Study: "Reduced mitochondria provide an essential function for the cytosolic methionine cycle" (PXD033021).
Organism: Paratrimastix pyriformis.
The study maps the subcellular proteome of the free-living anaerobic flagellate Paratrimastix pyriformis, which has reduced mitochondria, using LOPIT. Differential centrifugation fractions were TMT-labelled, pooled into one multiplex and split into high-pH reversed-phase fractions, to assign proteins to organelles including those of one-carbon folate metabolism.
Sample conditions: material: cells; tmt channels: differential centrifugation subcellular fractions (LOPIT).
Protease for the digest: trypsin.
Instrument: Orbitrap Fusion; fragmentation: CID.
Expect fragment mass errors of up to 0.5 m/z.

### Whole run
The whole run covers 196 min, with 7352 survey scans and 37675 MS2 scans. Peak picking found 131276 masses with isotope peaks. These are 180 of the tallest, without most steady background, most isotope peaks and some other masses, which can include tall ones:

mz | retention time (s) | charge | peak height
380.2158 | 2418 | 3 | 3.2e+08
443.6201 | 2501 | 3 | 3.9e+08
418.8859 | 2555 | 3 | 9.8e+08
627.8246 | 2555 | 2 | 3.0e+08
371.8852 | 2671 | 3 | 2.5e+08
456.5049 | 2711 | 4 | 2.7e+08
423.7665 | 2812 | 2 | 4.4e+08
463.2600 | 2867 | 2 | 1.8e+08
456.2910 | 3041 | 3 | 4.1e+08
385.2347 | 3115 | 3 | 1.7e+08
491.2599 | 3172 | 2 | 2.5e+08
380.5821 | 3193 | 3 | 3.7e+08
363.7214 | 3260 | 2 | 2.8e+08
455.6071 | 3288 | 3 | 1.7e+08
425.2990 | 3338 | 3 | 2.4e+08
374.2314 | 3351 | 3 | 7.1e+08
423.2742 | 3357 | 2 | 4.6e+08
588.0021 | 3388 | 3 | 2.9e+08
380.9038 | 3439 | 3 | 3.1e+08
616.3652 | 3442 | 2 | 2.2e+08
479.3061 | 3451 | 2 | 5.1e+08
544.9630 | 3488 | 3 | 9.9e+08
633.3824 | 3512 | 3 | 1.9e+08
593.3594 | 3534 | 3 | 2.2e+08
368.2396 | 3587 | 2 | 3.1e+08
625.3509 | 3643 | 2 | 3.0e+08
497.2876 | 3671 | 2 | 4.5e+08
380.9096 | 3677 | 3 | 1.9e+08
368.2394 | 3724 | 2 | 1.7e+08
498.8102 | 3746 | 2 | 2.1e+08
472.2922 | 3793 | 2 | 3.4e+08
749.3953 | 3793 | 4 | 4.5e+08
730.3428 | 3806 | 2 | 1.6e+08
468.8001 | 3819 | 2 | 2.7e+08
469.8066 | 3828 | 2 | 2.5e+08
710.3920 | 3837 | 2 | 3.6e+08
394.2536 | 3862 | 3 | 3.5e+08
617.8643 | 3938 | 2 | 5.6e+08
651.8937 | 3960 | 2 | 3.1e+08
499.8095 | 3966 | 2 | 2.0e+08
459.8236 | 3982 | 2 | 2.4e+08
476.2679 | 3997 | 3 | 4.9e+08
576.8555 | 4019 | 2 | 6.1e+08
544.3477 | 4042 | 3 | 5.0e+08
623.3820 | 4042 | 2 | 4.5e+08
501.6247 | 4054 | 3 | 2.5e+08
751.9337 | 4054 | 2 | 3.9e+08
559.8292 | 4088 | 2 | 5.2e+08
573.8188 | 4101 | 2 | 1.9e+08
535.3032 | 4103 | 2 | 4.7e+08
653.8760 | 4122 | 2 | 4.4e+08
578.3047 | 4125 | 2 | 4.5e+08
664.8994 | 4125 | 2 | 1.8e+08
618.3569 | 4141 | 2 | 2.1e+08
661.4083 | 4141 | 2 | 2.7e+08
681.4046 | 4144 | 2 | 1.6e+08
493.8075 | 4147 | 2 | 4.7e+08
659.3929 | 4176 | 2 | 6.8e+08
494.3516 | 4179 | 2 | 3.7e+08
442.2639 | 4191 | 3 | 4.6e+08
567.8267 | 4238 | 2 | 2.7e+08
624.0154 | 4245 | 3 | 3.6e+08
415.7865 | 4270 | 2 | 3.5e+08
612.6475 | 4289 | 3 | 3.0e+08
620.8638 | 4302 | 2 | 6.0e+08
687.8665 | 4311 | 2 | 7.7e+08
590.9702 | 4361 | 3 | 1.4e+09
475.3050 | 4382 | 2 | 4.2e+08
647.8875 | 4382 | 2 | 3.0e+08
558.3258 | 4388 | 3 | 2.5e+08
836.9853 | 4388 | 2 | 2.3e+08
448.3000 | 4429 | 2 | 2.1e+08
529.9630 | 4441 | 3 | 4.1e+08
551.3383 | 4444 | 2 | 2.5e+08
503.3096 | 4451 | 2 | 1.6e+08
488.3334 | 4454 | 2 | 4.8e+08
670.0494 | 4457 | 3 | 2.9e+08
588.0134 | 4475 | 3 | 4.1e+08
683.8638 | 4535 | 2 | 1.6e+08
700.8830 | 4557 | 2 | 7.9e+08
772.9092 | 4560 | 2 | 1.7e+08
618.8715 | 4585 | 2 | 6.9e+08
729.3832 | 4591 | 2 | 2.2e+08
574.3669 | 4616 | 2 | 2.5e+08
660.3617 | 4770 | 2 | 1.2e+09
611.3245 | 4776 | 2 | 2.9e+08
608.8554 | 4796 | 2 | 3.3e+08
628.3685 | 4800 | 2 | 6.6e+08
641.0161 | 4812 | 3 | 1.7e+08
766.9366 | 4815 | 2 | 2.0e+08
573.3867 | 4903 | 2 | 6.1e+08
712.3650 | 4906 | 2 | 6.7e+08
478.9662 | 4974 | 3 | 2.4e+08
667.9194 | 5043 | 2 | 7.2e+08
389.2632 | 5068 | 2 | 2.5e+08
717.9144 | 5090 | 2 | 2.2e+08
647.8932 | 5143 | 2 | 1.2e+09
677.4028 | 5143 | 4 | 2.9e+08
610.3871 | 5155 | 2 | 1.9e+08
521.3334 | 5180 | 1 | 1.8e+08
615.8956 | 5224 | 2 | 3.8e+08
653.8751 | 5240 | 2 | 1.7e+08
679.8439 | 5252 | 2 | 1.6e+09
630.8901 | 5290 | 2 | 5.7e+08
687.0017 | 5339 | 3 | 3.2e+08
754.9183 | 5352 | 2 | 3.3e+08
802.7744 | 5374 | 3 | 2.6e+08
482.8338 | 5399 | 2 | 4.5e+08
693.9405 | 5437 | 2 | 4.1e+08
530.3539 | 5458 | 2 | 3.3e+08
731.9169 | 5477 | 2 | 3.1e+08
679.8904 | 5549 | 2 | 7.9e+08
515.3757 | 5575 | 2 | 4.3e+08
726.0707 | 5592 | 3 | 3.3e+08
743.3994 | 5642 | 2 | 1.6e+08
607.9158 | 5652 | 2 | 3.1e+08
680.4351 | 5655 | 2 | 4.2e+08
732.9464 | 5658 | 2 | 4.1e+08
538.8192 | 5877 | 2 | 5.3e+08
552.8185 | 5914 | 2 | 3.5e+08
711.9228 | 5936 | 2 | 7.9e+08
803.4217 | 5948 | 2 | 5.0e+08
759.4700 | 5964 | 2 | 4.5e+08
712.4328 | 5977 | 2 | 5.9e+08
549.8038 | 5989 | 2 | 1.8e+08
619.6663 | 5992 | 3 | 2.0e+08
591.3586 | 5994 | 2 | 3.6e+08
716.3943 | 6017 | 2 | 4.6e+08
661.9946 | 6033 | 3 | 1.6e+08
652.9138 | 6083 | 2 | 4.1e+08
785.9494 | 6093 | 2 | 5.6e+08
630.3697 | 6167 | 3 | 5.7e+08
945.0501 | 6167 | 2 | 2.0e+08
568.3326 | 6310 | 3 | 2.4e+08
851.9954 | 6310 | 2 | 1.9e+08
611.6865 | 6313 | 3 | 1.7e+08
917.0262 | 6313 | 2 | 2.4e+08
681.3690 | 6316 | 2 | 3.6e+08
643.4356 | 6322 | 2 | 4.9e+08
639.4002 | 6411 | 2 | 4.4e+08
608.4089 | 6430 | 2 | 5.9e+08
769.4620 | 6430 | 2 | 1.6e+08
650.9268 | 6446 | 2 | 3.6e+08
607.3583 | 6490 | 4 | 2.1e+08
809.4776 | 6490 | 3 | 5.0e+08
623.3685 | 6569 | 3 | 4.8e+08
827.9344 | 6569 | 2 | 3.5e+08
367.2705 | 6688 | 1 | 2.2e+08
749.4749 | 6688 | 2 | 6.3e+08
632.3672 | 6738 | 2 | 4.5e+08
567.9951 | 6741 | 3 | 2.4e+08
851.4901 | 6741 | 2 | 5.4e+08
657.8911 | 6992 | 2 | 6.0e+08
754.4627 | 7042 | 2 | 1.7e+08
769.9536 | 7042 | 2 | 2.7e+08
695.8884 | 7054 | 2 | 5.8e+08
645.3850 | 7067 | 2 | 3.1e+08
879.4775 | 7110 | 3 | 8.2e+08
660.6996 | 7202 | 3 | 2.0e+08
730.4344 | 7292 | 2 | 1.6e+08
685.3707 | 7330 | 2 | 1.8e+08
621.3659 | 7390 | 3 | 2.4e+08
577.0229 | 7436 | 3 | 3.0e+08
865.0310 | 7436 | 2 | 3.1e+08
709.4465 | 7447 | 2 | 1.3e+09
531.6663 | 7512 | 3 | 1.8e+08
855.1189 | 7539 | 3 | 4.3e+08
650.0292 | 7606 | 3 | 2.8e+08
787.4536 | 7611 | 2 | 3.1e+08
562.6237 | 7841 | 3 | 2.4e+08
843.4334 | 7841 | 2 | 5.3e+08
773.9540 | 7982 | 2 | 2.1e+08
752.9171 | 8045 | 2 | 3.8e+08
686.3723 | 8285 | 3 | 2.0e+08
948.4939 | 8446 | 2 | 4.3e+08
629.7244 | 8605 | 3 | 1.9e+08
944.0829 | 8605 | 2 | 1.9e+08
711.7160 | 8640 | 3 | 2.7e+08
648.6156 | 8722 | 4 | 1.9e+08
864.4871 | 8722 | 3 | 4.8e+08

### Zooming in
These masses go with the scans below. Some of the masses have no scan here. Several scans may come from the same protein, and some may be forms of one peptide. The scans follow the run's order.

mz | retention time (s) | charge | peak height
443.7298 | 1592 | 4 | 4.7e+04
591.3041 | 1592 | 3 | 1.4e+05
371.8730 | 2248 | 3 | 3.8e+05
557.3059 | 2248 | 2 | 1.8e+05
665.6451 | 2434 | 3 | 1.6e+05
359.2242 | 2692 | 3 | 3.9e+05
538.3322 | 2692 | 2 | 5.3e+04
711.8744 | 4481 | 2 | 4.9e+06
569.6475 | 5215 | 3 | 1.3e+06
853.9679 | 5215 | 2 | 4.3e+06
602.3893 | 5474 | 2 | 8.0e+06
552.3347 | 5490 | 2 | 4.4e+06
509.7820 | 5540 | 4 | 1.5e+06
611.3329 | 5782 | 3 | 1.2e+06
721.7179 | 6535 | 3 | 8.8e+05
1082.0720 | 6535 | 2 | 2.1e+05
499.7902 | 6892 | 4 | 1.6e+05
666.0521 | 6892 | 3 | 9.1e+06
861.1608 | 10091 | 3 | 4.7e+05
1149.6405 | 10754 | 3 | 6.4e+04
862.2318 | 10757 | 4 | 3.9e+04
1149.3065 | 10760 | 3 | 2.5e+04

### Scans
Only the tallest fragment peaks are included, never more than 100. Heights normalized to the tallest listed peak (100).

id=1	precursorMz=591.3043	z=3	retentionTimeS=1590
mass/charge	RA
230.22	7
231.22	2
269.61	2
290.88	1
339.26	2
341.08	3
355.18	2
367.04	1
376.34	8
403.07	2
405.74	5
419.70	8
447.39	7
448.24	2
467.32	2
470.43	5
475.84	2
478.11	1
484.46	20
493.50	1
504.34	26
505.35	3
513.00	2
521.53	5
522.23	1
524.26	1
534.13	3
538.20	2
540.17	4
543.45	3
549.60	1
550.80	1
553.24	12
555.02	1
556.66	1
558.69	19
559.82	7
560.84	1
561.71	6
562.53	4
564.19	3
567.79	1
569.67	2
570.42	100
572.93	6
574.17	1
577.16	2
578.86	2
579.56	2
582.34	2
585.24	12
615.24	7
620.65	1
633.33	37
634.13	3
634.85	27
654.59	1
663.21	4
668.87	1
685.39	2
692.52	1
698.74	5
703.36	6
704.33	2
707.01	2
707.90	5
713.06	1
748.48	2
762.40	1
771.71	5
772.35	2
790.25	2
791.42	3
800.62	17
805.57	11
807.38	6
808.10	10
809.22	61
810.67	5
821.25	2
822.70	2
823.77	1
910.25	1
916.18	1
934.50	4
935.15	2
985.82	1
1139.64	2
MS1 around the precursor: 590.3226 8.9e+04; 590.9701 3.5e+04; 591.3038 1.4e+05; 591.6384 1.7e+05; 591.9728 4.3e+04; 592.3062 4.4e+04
Candidate: [TMT6plex]-HGREEEGDEGAK[TMT6plex] - 0.99
Ions assigned:
570.42  b8(2+)
633.33  y4
634.85  b9(2+)
504.34  y3
484.46  b6(2+)
805.57  y6
419.70  b5(2+)
376.34  y1
447.39  y2
703.36  y11(2+)
934.50  y7
505.35  y3 iso1
1139.64  b8
748.48  y5
513.00  b7(2+)
448.24  y2 iso1

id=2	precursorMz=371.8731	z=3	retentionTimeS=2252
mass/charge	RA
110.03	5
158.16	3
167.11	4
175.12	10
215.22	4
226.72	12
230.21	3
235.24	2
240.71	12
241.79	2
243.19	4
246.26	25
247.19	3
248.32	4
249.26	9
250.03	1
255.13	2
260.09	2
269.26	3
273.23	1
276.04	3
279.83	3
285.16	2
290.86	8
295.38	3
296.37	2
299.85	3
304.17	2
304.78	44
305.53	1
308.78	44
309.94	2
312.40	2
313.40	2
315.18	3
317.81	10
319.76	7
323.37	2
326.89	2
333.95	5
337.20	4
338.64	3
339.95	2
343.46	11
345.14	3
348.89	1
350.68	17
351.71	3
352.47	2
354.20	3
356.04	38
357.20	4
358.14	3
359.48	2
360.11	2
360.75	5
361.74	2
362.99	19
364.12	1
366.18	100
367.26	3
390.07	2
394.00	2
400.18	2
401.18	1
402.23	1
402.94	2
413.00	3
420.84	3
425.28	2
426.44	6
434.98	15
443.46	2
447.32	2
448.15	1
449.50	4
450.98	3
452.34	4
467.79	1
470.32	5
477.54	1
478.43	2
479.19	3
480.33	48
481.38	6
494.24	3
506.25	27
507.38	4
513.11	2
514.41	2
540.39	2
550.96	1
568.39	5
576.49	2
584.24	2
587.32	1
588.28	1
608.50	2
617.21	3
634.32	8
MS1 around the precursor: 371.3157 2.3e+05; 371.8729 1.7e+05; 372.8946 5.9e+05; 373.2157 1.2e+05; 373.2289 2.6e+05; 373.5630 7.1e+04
Candidate: [TMT6plex]-LHQMEAR - 0.90
Ions assigned:
366.18  precursor-18(3+)
480.33  b2
304.78  b3(2+)
308.78  y5-18(2+)
506.25  y4
246.26  y2
434.98  b5(2+)
240.71  b2(2+)
317.81  y5(2+)
175.12  y1
634.32  y5
481.38  b2 iso1
110.03  H immonium
507.38  y4 iso1
452.34  a2

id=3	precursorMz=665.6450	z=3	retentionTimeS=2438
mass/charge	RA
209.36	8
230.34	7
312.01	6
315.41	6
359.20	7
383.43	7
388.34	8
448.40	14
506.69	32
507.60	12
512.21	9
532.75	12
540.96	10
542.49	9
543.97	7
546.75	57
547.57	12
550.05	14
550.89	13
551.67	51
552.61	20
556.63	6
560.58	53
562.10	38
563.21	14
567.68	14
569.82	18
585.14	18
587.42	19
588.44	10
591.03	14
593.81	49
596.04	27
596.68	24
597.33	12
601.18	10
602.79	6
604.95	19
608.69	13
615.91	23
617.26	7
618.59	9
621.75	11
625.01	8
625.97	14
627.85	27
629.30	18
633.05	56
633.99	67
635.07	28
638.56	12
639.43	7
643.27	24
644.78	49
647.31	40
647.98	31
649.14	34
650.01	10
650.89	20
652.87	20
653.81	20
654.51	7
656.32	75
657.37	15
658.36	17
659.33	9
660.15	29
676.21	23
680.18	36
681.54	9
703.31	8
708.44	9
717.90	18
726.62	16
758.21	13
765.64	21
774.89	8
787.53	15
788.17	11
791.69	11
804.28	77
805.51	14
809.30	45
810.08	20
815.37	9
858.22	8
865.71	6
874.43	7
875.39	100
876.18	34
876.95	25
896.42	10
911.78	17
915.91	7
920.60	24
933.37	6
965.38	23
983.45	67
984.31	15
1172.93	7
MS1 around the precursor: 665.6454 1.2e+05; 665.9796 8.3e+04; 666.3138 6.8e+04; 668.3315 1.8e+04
Candidate: [TMT6plex]-TGYEESSHAQNNC[Carbamidomethyl]LR - 0.99
Ions assigned:
875.39  y7
804.28  y6
983.45  b7
560.58  b8(2+)
593.81  y10(2+)
809.30  b5
562.10  y4
680.18  b4
506.69  y8(2+)
676.21  y5
587.42  b9-18(2+)
984.31  b7 iso1
563.21  y4 iso1
896.42  b6
708.44  b11-18(2+)
858.22  y7-17
388.34  b2

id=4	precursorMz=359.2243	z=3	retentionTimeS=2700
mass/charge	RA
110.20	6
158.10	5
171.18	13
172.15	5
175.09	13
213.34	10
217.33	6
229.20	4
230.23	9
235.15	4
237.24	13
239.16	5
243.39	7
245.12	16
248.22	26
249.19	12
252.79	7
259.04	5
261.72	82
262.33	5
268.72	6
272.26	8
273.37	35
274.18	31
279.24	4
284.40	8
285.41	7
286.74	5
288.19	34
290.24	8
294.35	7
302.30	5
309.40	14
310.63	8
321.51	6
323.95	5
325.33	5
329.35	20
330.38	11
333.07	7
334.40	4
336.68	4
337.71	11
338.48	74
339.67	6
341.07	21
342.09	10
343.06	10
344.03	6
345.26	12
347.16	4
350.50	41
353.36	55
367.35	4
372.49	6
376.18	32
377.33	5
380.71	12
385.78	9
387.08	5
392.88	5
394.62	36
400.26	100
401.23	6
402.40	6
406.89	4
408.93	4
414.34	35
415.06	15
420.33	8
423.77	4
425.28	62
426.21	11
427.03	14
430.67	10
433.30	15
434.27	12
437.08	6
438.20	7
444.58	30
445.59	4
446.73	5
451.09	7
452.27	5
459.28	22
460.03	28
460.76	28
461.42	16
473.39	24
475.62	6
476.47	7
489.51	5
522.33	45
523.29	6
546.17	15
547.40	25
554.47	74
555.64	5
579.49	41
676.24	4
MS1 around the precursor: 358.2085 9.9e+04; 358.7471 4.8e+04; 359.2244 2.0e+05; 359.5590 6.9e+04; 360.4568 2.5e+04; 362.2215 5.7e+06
Candidate: [TMT6plex]-VAPGPHLR - 0.99
Ions assigned:
400.26  b2
261.72  y4(2+)
338.48  y6(2+)
554.47  b4
425.28  y3
353.36  precursor-18(3+)
522.33  y4
579.49  y5
394.62  b6(2+)
288.19  y2
329.35  b1
175.09  y1
426.21  y3 iso1
213.34  y3(2+)
385.78  b6-18(2+)
523.29  y4 iso1
401.23  b2 iso1
555.64  b4 iso1

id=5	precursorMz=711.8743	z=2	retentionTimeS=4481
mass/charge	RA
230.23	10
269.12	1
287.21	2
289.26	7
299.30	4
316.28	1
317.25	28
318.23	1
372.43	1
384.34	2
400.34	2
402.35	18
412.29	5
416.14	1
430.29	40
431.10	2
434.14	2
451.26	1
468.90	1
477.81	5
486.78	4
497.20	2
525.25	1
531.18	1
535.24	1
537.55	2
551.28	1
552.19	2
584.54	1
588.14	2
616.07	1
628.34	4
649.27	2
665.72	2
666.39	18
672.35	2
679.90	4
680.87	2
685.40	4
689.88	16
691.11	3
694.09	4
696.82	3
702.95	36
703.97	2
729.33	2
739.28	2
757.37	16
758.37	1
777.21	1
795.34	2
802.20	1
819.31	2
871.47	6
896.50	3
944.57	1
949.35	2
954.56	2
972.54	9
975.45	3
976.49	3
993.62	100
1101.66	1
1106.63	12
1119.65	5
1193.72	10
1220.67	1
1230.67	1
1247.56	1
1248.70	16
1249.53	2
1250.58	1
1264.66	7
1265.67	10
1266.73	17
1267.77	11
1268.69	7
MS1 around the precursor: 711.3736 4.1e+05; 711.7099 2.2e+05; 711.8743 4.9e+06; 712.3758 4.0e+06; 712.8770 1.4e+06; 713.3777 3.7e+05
Candidate: [TMT6plex]-SIPTENTFER - 0.99
Ions assigned:
993.62  y8
430.29  b2
702.95  precursor-18(2+)
317.25  b1
666.39  y5
402.35  a2
757.37  b5
1248.70  b9
1106.63  y9
972.54  b7
289.26  a1
871.47  b6
412.29  b2-18
1119.65  b8
628.34  b4
896.50  y7
975.45  y8-18
552.19  y4
649.27  y5-17
795.34  y6
287.21  y2-17
497.20  y8(2+)
431.10  b2 iso1
954.56  b7-18
1249.53  b9 iso1
758.37  b5 iso1

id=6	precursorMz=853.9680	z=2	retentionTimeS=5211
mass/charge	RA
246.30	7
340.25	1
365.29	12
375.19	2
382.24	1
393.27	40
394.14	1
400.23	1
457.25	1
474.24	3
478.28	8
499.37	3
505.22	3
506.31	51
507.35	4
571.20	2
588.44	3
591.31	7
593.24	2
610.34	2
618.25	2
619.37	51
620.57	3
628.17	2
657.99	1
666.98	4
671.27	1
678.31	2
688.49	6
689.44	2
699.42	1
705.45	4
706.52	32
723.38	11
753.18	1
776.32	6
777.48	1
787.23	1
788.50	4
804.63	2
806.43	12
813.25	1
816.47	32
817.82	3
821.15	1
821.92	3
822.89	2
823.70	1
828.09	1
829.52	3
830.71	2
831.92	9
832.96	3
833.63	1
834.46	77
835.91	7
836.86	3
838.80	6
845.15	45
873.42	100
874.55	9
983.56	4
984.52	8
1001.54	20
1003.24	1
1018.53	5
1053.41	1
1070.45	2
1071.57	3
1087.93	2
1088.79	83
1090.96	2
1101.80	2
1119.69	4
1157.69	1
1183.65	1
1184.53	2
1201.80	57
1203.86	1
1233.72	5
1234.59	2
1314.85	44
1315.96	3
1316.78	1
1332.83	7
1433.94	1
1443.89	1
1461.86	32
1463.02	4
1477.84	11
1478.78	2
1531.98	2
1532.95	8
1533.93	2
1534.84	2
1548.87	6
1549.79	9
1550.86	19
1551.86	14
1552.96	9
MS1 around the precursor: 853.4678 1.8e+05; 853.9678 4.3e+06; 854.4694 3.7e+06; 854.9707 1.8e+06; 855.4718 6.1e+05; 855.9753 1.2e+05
Candidate: [TMT6plex]-YLLSQPSTNVEAR - 0.99
Ions assigned:
873.42  y8
1088.79  y10
834.46  b5
1201.80  y11
619.37  b3
506.31  b2
845.15  precursor-18(2+)
1314.85  y12
393.27  b1
816.47  b5-18
706.52  b4
1461.86  b11
1001.54  y9
365.29  a1
806.43  a5
874.55  y8 iso1
1532.95  b12
478.28  a2
984.52  y9-17
1332.83  b10
246.30  y2
591.31  a3
688.49  b4-18
776.32  y7
1233.72  b9
1018.53  b7
983.56  y9-18
1119.69  b8
1463.02  b11 iso1
507.35  b2 iso1
1071.57  y10-17
620.57  b3 iso1
1315.96  y12 iso1
588.44  y5
474.24  y4
1533.93  b12 iso1
1070.45  y10-18
1234.59  b9 iso1
394.14  b1 iso1
777.48  y7 iso1

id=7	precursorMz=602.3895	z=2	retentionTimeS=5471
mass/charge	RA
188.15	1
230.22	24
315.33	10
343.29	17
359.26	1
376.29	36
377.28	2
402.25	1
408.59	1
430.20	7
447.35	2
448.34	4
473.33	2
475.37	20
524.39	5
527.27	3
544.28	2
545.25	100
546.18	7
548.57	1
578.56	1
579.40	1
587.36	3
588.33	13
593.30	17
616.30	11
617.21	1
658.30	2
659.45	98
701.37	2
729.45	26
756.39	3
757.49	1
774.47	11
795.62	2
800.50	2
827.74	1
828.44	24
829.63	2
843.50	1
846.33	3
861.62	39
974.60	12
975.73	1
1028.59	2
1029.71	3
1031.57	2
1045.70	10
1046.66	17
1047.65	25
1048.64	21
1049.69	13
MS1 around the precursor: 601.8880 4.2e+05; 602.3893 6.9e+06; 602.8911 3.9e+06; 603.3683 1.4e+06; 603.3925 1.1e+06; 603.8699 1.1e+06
Candidate: no confident match

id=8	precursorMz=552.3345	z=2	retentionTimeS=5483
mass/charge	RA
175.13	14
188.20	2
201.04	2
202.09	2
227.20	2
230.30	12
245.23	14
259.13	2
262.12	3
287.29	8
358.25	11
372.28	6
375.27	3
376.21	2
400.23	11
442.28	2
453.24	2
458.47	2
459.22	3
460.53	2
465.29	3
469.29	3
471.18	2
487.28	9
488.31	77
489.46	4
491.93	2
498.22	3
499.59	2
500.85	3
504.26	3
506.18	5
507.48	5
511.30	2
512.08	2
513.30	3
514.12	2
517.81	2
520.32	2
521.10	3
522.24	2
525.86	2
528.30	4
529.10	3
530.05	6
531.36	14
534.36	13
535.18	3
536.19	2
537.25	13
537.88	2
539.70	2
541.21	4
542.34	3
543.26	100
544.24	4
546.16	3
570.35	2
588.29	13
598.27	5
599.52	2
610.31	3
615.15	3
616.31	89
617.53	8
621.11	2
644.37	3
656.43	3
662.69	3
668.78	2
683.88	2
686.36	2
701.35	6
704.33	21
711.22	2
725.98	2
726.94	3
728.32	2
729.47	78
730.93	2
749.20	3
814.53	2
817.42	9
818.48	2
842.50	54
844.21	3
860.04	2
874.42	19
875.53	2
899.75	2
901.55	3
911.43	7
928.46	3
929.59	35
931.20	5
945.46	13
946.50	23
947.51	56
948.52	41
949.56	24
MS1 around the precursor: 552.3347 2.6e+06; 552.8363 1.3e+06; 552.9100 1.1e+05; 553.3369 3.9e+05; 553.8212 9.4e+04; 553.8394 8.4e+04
Candidate: [TMT6plex]-GLSEILSR - 0.99
Ions assigned:
543.26  precursor-18(2+)
616.31  b4
729.47  b5
488.31  y4
842.50  b6
929.59  b7
704.33  y6
175.13  y1
588.29  a4
400.23  b2
358.25  y3-17
487.28  b3
817.42  y7
287.29  b1
911.43  b7-18
372.28  a2
598.27  b4-18
489.46  y4 iso1
459.22  a3
375.27  y3
469.29  b3-18
262.12  y2
901.55  a7
814.53  a6
686.36  y6-18
818.48  y7 iso1

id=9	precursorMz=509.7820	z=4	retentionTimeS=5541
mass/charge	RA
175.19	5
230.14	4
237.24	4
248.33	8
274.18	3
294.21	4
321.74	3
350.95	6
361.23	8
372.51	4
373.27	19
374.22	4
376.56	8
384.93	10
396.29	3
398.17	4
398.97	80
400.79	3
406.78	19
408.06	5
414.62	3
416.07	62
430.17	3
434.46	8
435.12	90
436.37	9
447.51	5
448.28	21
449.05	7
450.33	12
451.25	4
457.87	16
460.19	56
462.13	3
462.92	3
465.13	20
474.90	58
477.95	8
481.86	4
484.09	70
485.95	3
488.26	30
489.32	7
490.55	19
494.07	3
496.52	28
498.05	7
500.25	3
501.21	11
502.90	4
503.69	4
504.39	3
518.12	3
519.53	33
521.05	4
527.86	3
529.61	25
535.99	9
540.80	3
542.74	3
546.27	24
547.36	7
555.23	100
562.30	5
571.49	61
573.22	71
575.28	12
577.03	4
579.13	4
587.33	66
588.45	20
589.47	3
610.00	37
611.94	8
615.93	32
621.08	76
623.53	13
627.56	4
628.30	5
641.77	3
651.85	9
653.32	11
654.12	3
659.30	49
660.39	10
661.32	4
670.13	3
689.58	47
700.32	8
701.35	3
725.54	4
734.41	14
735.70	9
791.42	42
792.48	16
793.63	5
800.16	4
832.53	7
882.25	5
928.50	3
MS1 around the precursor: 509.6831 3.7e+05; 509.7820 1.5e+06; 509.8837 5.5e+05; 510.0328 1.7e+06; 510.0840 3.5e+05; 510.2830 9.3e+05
Candidate: [TMT6plex]-MNALHVAAAHGFVDVVR - 0.99
Ions assigned:
555.23  b9(2+) or b14(3+)
435.12  b11(3+)
398.97  b5(2+)
621.08  y12(2+)
484.09  b12(3+) or b7(2+)
587.33  y5
416.07  b10(3+)
571.49  y11(2+)
460.19  y13(3+)
659.30  b4
689.58  y13(2+)
791.42  y7
519.53  b8(2+)
488.26  y4
546.27  b3
448.28  b6(2+)
588.45  y5 iso1
465.13  y8(2+)
373.27  y3
792.48  y7 iso1
734.41  y6
623.53  b10(2+)
660.39  b4 iso1
651.85  b11(2+)
535.99  y10(2+)
361.23  b1
489.32  y4 iso1
547.36  b3 iso1
175.19  y1
374.22  y3 iso1
500.25  y9(2+)
274.18  y2
928.50  y8

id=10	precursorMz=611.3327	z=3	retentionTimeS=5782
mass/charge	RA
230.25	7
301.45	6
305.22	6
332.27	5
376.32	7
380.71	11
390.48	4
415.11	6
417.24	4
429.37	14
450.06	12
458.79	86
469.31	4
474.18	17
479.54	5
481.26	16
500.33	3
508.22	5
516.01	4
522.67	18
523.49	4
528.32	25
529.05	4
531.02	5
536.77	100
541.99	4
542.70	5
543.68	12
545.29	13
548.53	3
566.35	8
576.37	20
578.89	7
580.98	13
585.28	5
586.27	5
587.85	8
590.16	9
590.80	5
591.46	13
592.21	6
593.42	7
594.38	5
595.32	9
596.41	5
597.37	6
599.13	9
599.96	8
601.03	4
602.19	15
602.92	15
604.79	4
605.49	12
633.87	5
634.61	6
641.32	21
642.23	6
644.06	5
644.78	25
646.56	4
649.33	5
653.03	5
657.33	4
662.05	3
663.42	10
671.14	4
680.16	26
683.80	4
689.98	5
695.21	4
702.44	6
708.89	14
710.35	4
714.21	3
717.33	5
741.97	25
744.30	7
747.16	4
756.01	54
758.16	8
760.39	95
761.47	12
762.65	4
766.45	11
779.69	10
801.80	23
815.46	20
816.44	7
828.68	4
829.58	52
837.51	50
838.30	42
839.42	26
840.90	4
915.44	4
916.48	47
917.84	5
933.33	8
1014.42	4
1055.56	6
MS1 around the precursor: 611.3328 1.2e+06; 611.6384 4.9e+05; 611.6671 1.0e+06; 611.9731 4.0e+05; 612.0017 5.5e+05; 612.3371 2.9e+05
Candidate: [TMT6plex]-AQVLC[Carbamidomethyl]DRPPPFFR - 0.99
Ions assigned:
536.77  b7(2+)
760.39  y6
458.79  y7(2+) or b6(2+)
756.01  b11(2+)
829.58  b12(2+)
916.48  y7 or b6
528.32  b3
641.32  b4
576.37  b8-18(2+)
429.37  b2
761.47  y6 iso1
605.49  precursor-18(3+)
380.71  y6(2+)
766.45  y12(2+)
663.42  y5
566.35  y4
642.23  b4 iso1
702.44  y11(2+)
585.28  b8(2+)
633.87  b9(2+)
469.31  y3
500.33  a3

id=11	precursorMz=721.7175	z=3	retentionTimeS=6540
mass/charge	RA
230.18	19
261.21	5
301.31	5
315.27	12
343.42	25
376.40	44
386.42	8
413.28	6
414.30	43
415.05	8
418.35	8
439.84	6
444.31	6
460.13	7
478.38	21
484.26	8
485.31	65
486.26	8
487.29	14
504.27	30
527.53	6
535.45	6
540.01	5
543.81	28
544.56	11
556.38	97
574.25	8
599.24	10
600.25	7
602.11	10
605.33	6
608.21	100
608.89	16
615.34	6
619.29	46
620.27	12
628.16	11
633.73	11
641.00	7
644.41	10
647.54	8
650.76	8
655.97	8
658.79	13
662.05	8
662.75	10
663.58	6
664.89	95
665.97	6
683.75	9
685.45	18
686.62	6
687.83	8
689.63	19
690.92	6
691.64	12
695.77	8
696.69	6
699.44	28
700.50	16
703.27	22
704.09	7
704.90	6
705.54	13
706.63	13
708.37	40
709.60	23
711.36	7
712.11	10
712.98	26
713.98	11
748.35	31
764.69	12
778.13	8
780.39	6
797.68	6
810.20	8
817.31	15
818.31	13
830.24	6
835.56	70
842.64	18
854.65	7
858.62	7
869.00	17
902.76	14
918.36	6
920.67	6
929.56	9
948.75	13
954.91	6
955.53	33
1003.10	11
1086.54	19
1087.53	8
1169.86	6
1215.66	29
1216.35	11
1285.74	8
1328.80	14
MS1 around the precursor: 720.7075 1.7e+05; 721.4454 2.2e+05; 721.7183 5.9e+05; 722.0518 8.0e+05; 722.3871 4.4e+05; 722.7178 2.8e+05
Candidate: [TMT6plex]-ALQGNELMEISEDQK[TMT6plex] - 0.99
Ions assigned:
608.21  b9(2+)
664.89  b10(2+)
835.56  y5
619.29  y3
376.40  y1
414.30  b2
708.37  b11(2+)
955.53  b7
748.35  y4
504.27  y2
1215.66  b9
699.44  b11-18(2+)
543.81  b8(2+)
478.38  b7(2+)
1086.54  b8
685.45  a5
842.64  b6
487.29  y2-17
1328.80  b10
948.75  y6
620.27  y3 iso1
599.24  b4 or b9-18(2+)
655.97  b10-18(2+)
386.42  a2
1087.53  b8 iso1
418.35  y5(2+)
301.31  b1

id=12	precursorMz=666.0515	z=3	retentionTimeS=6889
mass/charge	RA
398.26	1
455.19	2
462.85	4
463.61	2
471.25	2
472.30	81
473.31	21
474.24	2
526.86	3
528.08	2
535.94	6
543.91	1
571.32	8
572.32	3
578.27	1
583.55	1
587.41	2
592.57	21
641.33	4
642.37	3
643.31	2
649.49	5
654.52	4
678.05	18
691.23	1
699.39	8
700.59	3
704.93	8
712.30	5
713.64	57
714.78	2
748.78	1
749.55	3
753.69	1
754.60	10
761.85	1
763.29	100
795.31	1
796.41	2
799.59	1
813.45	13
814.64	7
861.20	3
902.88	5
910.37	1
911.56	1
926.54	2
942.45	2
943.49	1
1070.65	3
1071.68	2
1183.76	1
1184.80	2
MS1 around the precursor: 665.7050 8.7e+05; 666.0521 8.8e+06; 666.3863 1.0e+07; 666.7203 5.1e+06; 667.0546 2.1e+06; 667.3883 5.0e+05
Candidate: [TMT6plex]-GLAGLATEQINGAVPTVR - 0.99
Ions assigned:
763.29  y15(2+) or b14(2+)
472.30  y4
713.64  b13(2+)
592.57  b10(2+) or y11(2+)
473.31  y4 iso1
678.05  b12(2+)
813.45  y8 or b7
571.32  y5
699.39  y7
535.94  b9(2+)
649.49  b11(2+)
712.30  b6
641.33  b5
1070.65  b9
700.59  y7 iso1
572.32  y5 iso1
526.86  b9-18(2+)
942.45  b8
1071.68  b9 iso1
926.54  y9
943.49  b8 iso1

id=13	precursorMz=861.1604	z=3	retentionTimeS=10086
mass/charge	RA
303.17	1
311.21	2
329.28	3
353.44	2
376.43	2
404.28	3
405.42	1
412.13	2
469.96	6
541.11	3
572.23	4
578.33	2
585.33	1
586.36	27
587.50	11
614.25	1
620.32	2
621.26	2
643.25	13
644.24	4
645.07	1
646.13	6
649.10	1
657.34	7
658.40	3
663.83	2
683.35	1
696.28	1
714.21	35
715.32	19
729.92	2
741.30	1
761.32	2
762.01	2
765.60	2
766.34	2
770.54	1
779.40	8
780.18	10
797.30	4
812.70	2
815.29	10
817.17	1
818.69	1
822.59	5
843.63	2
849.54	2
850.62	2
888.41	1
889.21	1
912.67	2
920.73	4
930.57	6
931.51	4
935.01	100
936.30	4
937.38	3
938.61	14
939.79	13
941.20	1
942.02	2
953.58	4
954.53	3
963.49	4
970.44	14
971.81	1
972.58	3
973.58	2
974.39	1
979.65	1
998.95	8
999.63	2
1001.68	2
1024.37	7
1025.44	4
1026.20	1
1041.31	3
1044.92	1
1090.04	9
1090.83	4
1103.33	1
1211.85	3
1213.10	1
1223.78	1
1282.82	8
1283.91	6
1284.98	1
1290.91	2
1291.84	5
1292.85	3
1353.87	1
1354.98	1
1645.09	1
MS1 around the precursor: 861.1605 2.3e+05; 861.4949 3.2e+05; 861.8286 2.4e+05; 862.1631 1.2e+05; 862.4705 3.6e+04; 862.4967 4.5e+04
Candidate: [Acetyl]-METPAAAPAAAPAVPAALPALAPIK[TMT6plex] - 0.99
Ions assigned:
935.01  y18(2+)
714.21  b7
586.36  y3
715.32  b7 iso1
970.44  y19(2+)
938.61  y7
643.25  b6
587.50  y3 iso1
815.29  y15(2+)
1090.04  y22(2+)
779.40  y14(2+)
1024.37  b11
657.34  y4
469.96  y7(2+)
822.59  b18(2+)
1025.44  b11 iso1
953.58  b10
572.23  b5
644.24  b6 iso1
404.28  b3
329.28  y4(2+)
658.40  y4 iso1
1041.31  y21(2+)
954.53  b10 iso1
1290.91  y11
850.62  y16(2+)
405.42  b3 iso1

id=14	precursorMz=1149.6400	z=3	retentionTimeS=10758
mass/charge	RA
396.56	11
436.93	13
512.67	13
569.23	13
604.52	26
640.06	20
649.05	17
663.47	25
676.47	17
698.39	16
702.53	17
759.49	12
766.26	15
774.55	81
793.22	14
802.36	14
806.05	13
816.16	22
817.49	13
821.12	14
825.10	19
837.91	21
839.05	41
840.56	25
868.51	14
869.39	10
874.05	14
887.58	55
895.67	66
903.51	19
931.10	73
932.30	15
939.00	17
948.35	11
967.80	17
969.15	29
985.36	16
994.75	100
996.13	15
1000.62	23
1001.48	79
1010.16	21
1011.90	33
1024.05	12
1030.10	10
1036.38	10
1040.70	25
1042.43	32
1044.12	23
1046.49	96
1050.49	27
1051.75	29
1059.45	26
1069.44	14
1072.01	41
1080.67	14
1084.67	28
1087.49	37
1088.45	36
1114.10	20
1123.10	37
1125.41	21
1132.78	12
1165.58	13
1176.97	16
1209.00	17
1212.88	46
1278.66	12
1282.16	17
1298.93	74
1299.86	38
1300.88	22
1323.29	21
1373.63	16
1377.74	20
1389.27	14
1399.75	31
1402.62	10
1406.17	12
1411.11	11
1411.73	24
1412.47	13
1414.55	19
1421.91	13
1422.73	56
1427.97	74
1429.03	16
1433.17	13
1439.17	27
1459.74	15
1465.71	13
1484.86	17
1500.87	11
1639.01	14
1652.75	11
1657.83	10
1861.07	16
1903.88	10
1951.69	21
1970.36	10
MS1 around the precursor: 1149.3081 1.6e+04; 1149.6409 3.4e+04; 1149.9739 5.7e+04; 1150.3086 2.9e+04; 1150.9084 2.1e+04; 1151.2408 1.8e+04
Candidate: [TMT6plex]-GFQTQTSEGLVVAEIASAEPLGMVVVLNK[TMT6plex] picked at isotope +1 - 0.90
Ions assigned:
774.55  b5-17 or b13(2+)
1298.93  y10
1427.97  y11
931.10  b16(2+)
895.67  b15(2+)
1422.73  b26(2+)
839.05  b14(2+)
1299.86  y10 iso1
1123.10  b20(2+)
1084.67  y19(2+)
663.47  b4
1010.16  b18(2+)
1323.29  b24(2+)
1377.74  b11
702.53  y4
1429.03  y11 iso1
1861.07  b16
1080.67  a8
1165.58  b9
1278.66  b10
1970.36  y17

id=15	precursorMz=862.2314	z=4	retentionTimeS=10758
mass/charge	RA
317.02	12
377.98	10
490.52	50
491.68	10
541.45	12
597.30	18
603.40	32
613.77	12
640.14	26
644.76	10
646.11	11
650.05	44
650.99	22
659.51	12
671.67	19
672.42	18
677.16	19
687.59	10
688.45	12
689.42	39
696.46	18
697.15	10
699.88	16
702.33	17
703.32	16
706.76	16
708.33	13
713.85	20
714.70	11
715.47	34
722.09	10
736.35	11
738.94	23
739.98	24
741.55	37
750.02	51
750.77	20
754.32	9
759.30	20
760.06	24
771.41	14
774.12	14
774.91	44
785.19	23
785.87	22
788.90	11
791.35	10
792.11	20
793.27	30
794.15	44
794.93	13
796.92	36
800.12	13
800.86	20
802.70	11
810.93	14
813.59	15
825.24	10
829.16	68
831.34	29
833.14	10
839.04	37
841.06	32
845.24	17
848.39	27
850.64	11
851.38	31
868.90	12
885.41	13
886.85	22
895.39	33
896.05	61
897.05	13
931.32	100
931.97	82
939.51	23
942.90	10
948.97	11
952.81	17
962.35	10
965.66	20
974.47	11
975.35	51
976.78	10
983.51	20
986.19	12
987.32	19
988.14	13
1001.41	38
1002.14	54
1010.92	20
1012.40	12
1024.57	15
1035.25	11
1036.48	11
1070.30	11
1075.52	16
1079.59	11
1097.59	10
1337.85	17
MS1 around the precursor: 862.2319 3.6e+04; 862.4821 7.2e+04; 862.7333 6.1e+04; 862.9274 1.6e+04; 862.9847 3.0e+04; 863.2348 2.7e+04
Candidate: [TMT6plex]-GFQTQTSEGLVVAEIASAEPLGMVVVLNK[TMT6plex] - 0.90
Ions assigned:
931.32  b16(2+)
829.16  y14(2+)
750.02  y12(2+)
490.52  y2 or b7(2+)
650.05  y10(2+)
839.04  b14(2+)
895.39  b15(2+)
603.40  y3
702.33  y4
1035.25  y18(2+)
974.47  b17(2+)
791.35  b5

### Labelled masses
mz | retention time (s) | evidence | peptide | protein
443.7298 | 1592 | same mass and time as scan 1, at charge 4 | [TMT6plex]-HGREEEGDEGAK[TMT6plex] | Lupus La protein (A0ABQ8UE43)
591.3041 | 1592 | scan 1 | [TMT6plex]-HGREEEGDEGAK[TMT6plex] | Lupus La protein (A0ABQ8UE43)
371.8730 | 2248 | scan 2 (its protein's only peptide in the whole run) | [TMT6plex]-LHQMEAR | Uncharacterized protein (A0ABQ8UT70) (rests on one peptide)
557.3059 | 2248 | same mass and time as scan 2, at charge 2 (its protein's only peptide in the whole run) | [TMT6plex]-LHQMEAR | Uncharacterized protein (A0ABQ8UT70) (rests on one peptide)
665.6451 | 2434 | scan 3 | [TMT6plex]-TGYEESSHAQNNC[Carbamidomethyl]LR | C2 domain-containing protein (A0ABQ8UQL4)
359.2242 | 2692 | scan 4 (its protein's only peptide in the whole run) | [TMT6plex]-VAPGPHLR | Site-specific DNA-methyltransferase (adenine-specific) (A0ABQ8UGK0) (rests on one peptide)
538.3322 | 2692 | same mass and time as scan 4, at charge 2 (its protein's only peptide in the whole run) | [TMT6plex]-VAPGPHLR | Site-specific DNA-methyltransferase (adenine-specific) (A0ABQ8UGK0) (rests on one peptide)
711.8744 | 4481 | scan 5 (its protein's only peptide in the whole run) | [TMT6plex]-SIPTENTFER | Autophagy-related protein 3 (A0ABQ8UVC1) (rests on one peptide)
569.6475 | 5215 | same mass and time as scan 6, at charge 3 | [TMT6plex]-YLLSQPSTNVEAR | C2 domain-containing protein (A0ABQ8UQL4)
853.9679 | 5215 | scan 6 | [TMT6plex]-YLLSQPSTNVEAR | C2 domain-containing protein (A0ABQ8UQL4)
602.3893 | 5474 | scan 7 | not assigned | -
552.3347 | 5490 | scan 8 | [TMT6plex]-GLSEILSR | C2 domain-containing protein (A0ABQ8UQL4)
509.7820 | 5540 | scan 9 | [TMT6plex]-MNALHVAAAHGFVDVVR | C2 domain-containing protein (A0ABQ8UQL4)
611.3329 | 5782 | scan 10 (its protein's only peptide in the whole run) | [TMT6plex]-AQVLC[Carbamidomethyl]DRPPPFFR | UDP-glycosyltransferase TURAN (A0ABQ8ULF1) (rests on one peptide)
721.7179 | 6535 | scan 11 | [TMT6plex]-ALQGNELMEISEDQK[TMT6plex] | Lupus La protein (A0ABQ8UE43)
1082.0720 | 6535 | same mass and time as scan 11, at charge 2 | [TMT6plex]-ALQGNELMEISEDQK[TMT6plex] | Lupus La protein (A0ABQ8UE43)
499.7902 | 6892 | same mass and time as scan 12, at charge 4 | [TMT6plex]-GLAGLATEQINGAVPTVR | Lupus La protein (A0ABQ8UE43)
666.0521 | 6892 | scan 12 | [TMT6plex]-GLAGLATEQINGAVPTVR | Lupus La protein (A0ABQ8UE43)
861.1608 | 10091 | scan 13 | [Acetyl]-METPAAAPAAAPAVPAALPALAPIK[TMT6plex] | Lupus La protein (A0ABQ8UE43)
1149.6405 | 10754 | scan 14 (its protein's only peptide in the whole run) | [TMT6plex]-GFQTQTSEGLVVAEIASAEPLGMVVVLNK[TMT6plex] picked at isotope +1 | Selenocysteine-specific elongation factor (A0ABQ8UAG7) (rests on one peptide)
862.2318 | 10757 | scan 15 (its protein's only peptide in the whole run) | [TMT6plex]-GFQTQTSEGLVVAEIASAEPLGMVVVLNK[TMT6plex] | Selenocysteine-specific elongation factor (A0ABQ8UAG7) (rests on one peptide)
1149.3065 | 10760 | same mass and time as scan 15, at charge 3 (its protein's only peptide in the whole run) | [TMT6plex]-GFQTQTSEGLVVAEIASAEPLGMVVVLNK[TMT6plex] | Selenocysteine-specific elongation factor (A0ABQ8UAG7) (rests on one peptide)

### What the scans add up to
- Scans 1, 11, 12 and 13: 4 peptides of Lupus La protein (PAPYR_6910, A0ABQ8UE43). These scans cover residues 1-25, 79-93, 263-280 and 311-322 of its 333 residues.
- Scans 3, 6, 8 and 9: 4 peptides of C2 domain-containing protein (PAPYR_5047, A0ABQ8UQL4). These scans cover residues 55-71, 202-216, 370-382 and 405-412 of its 950 residues.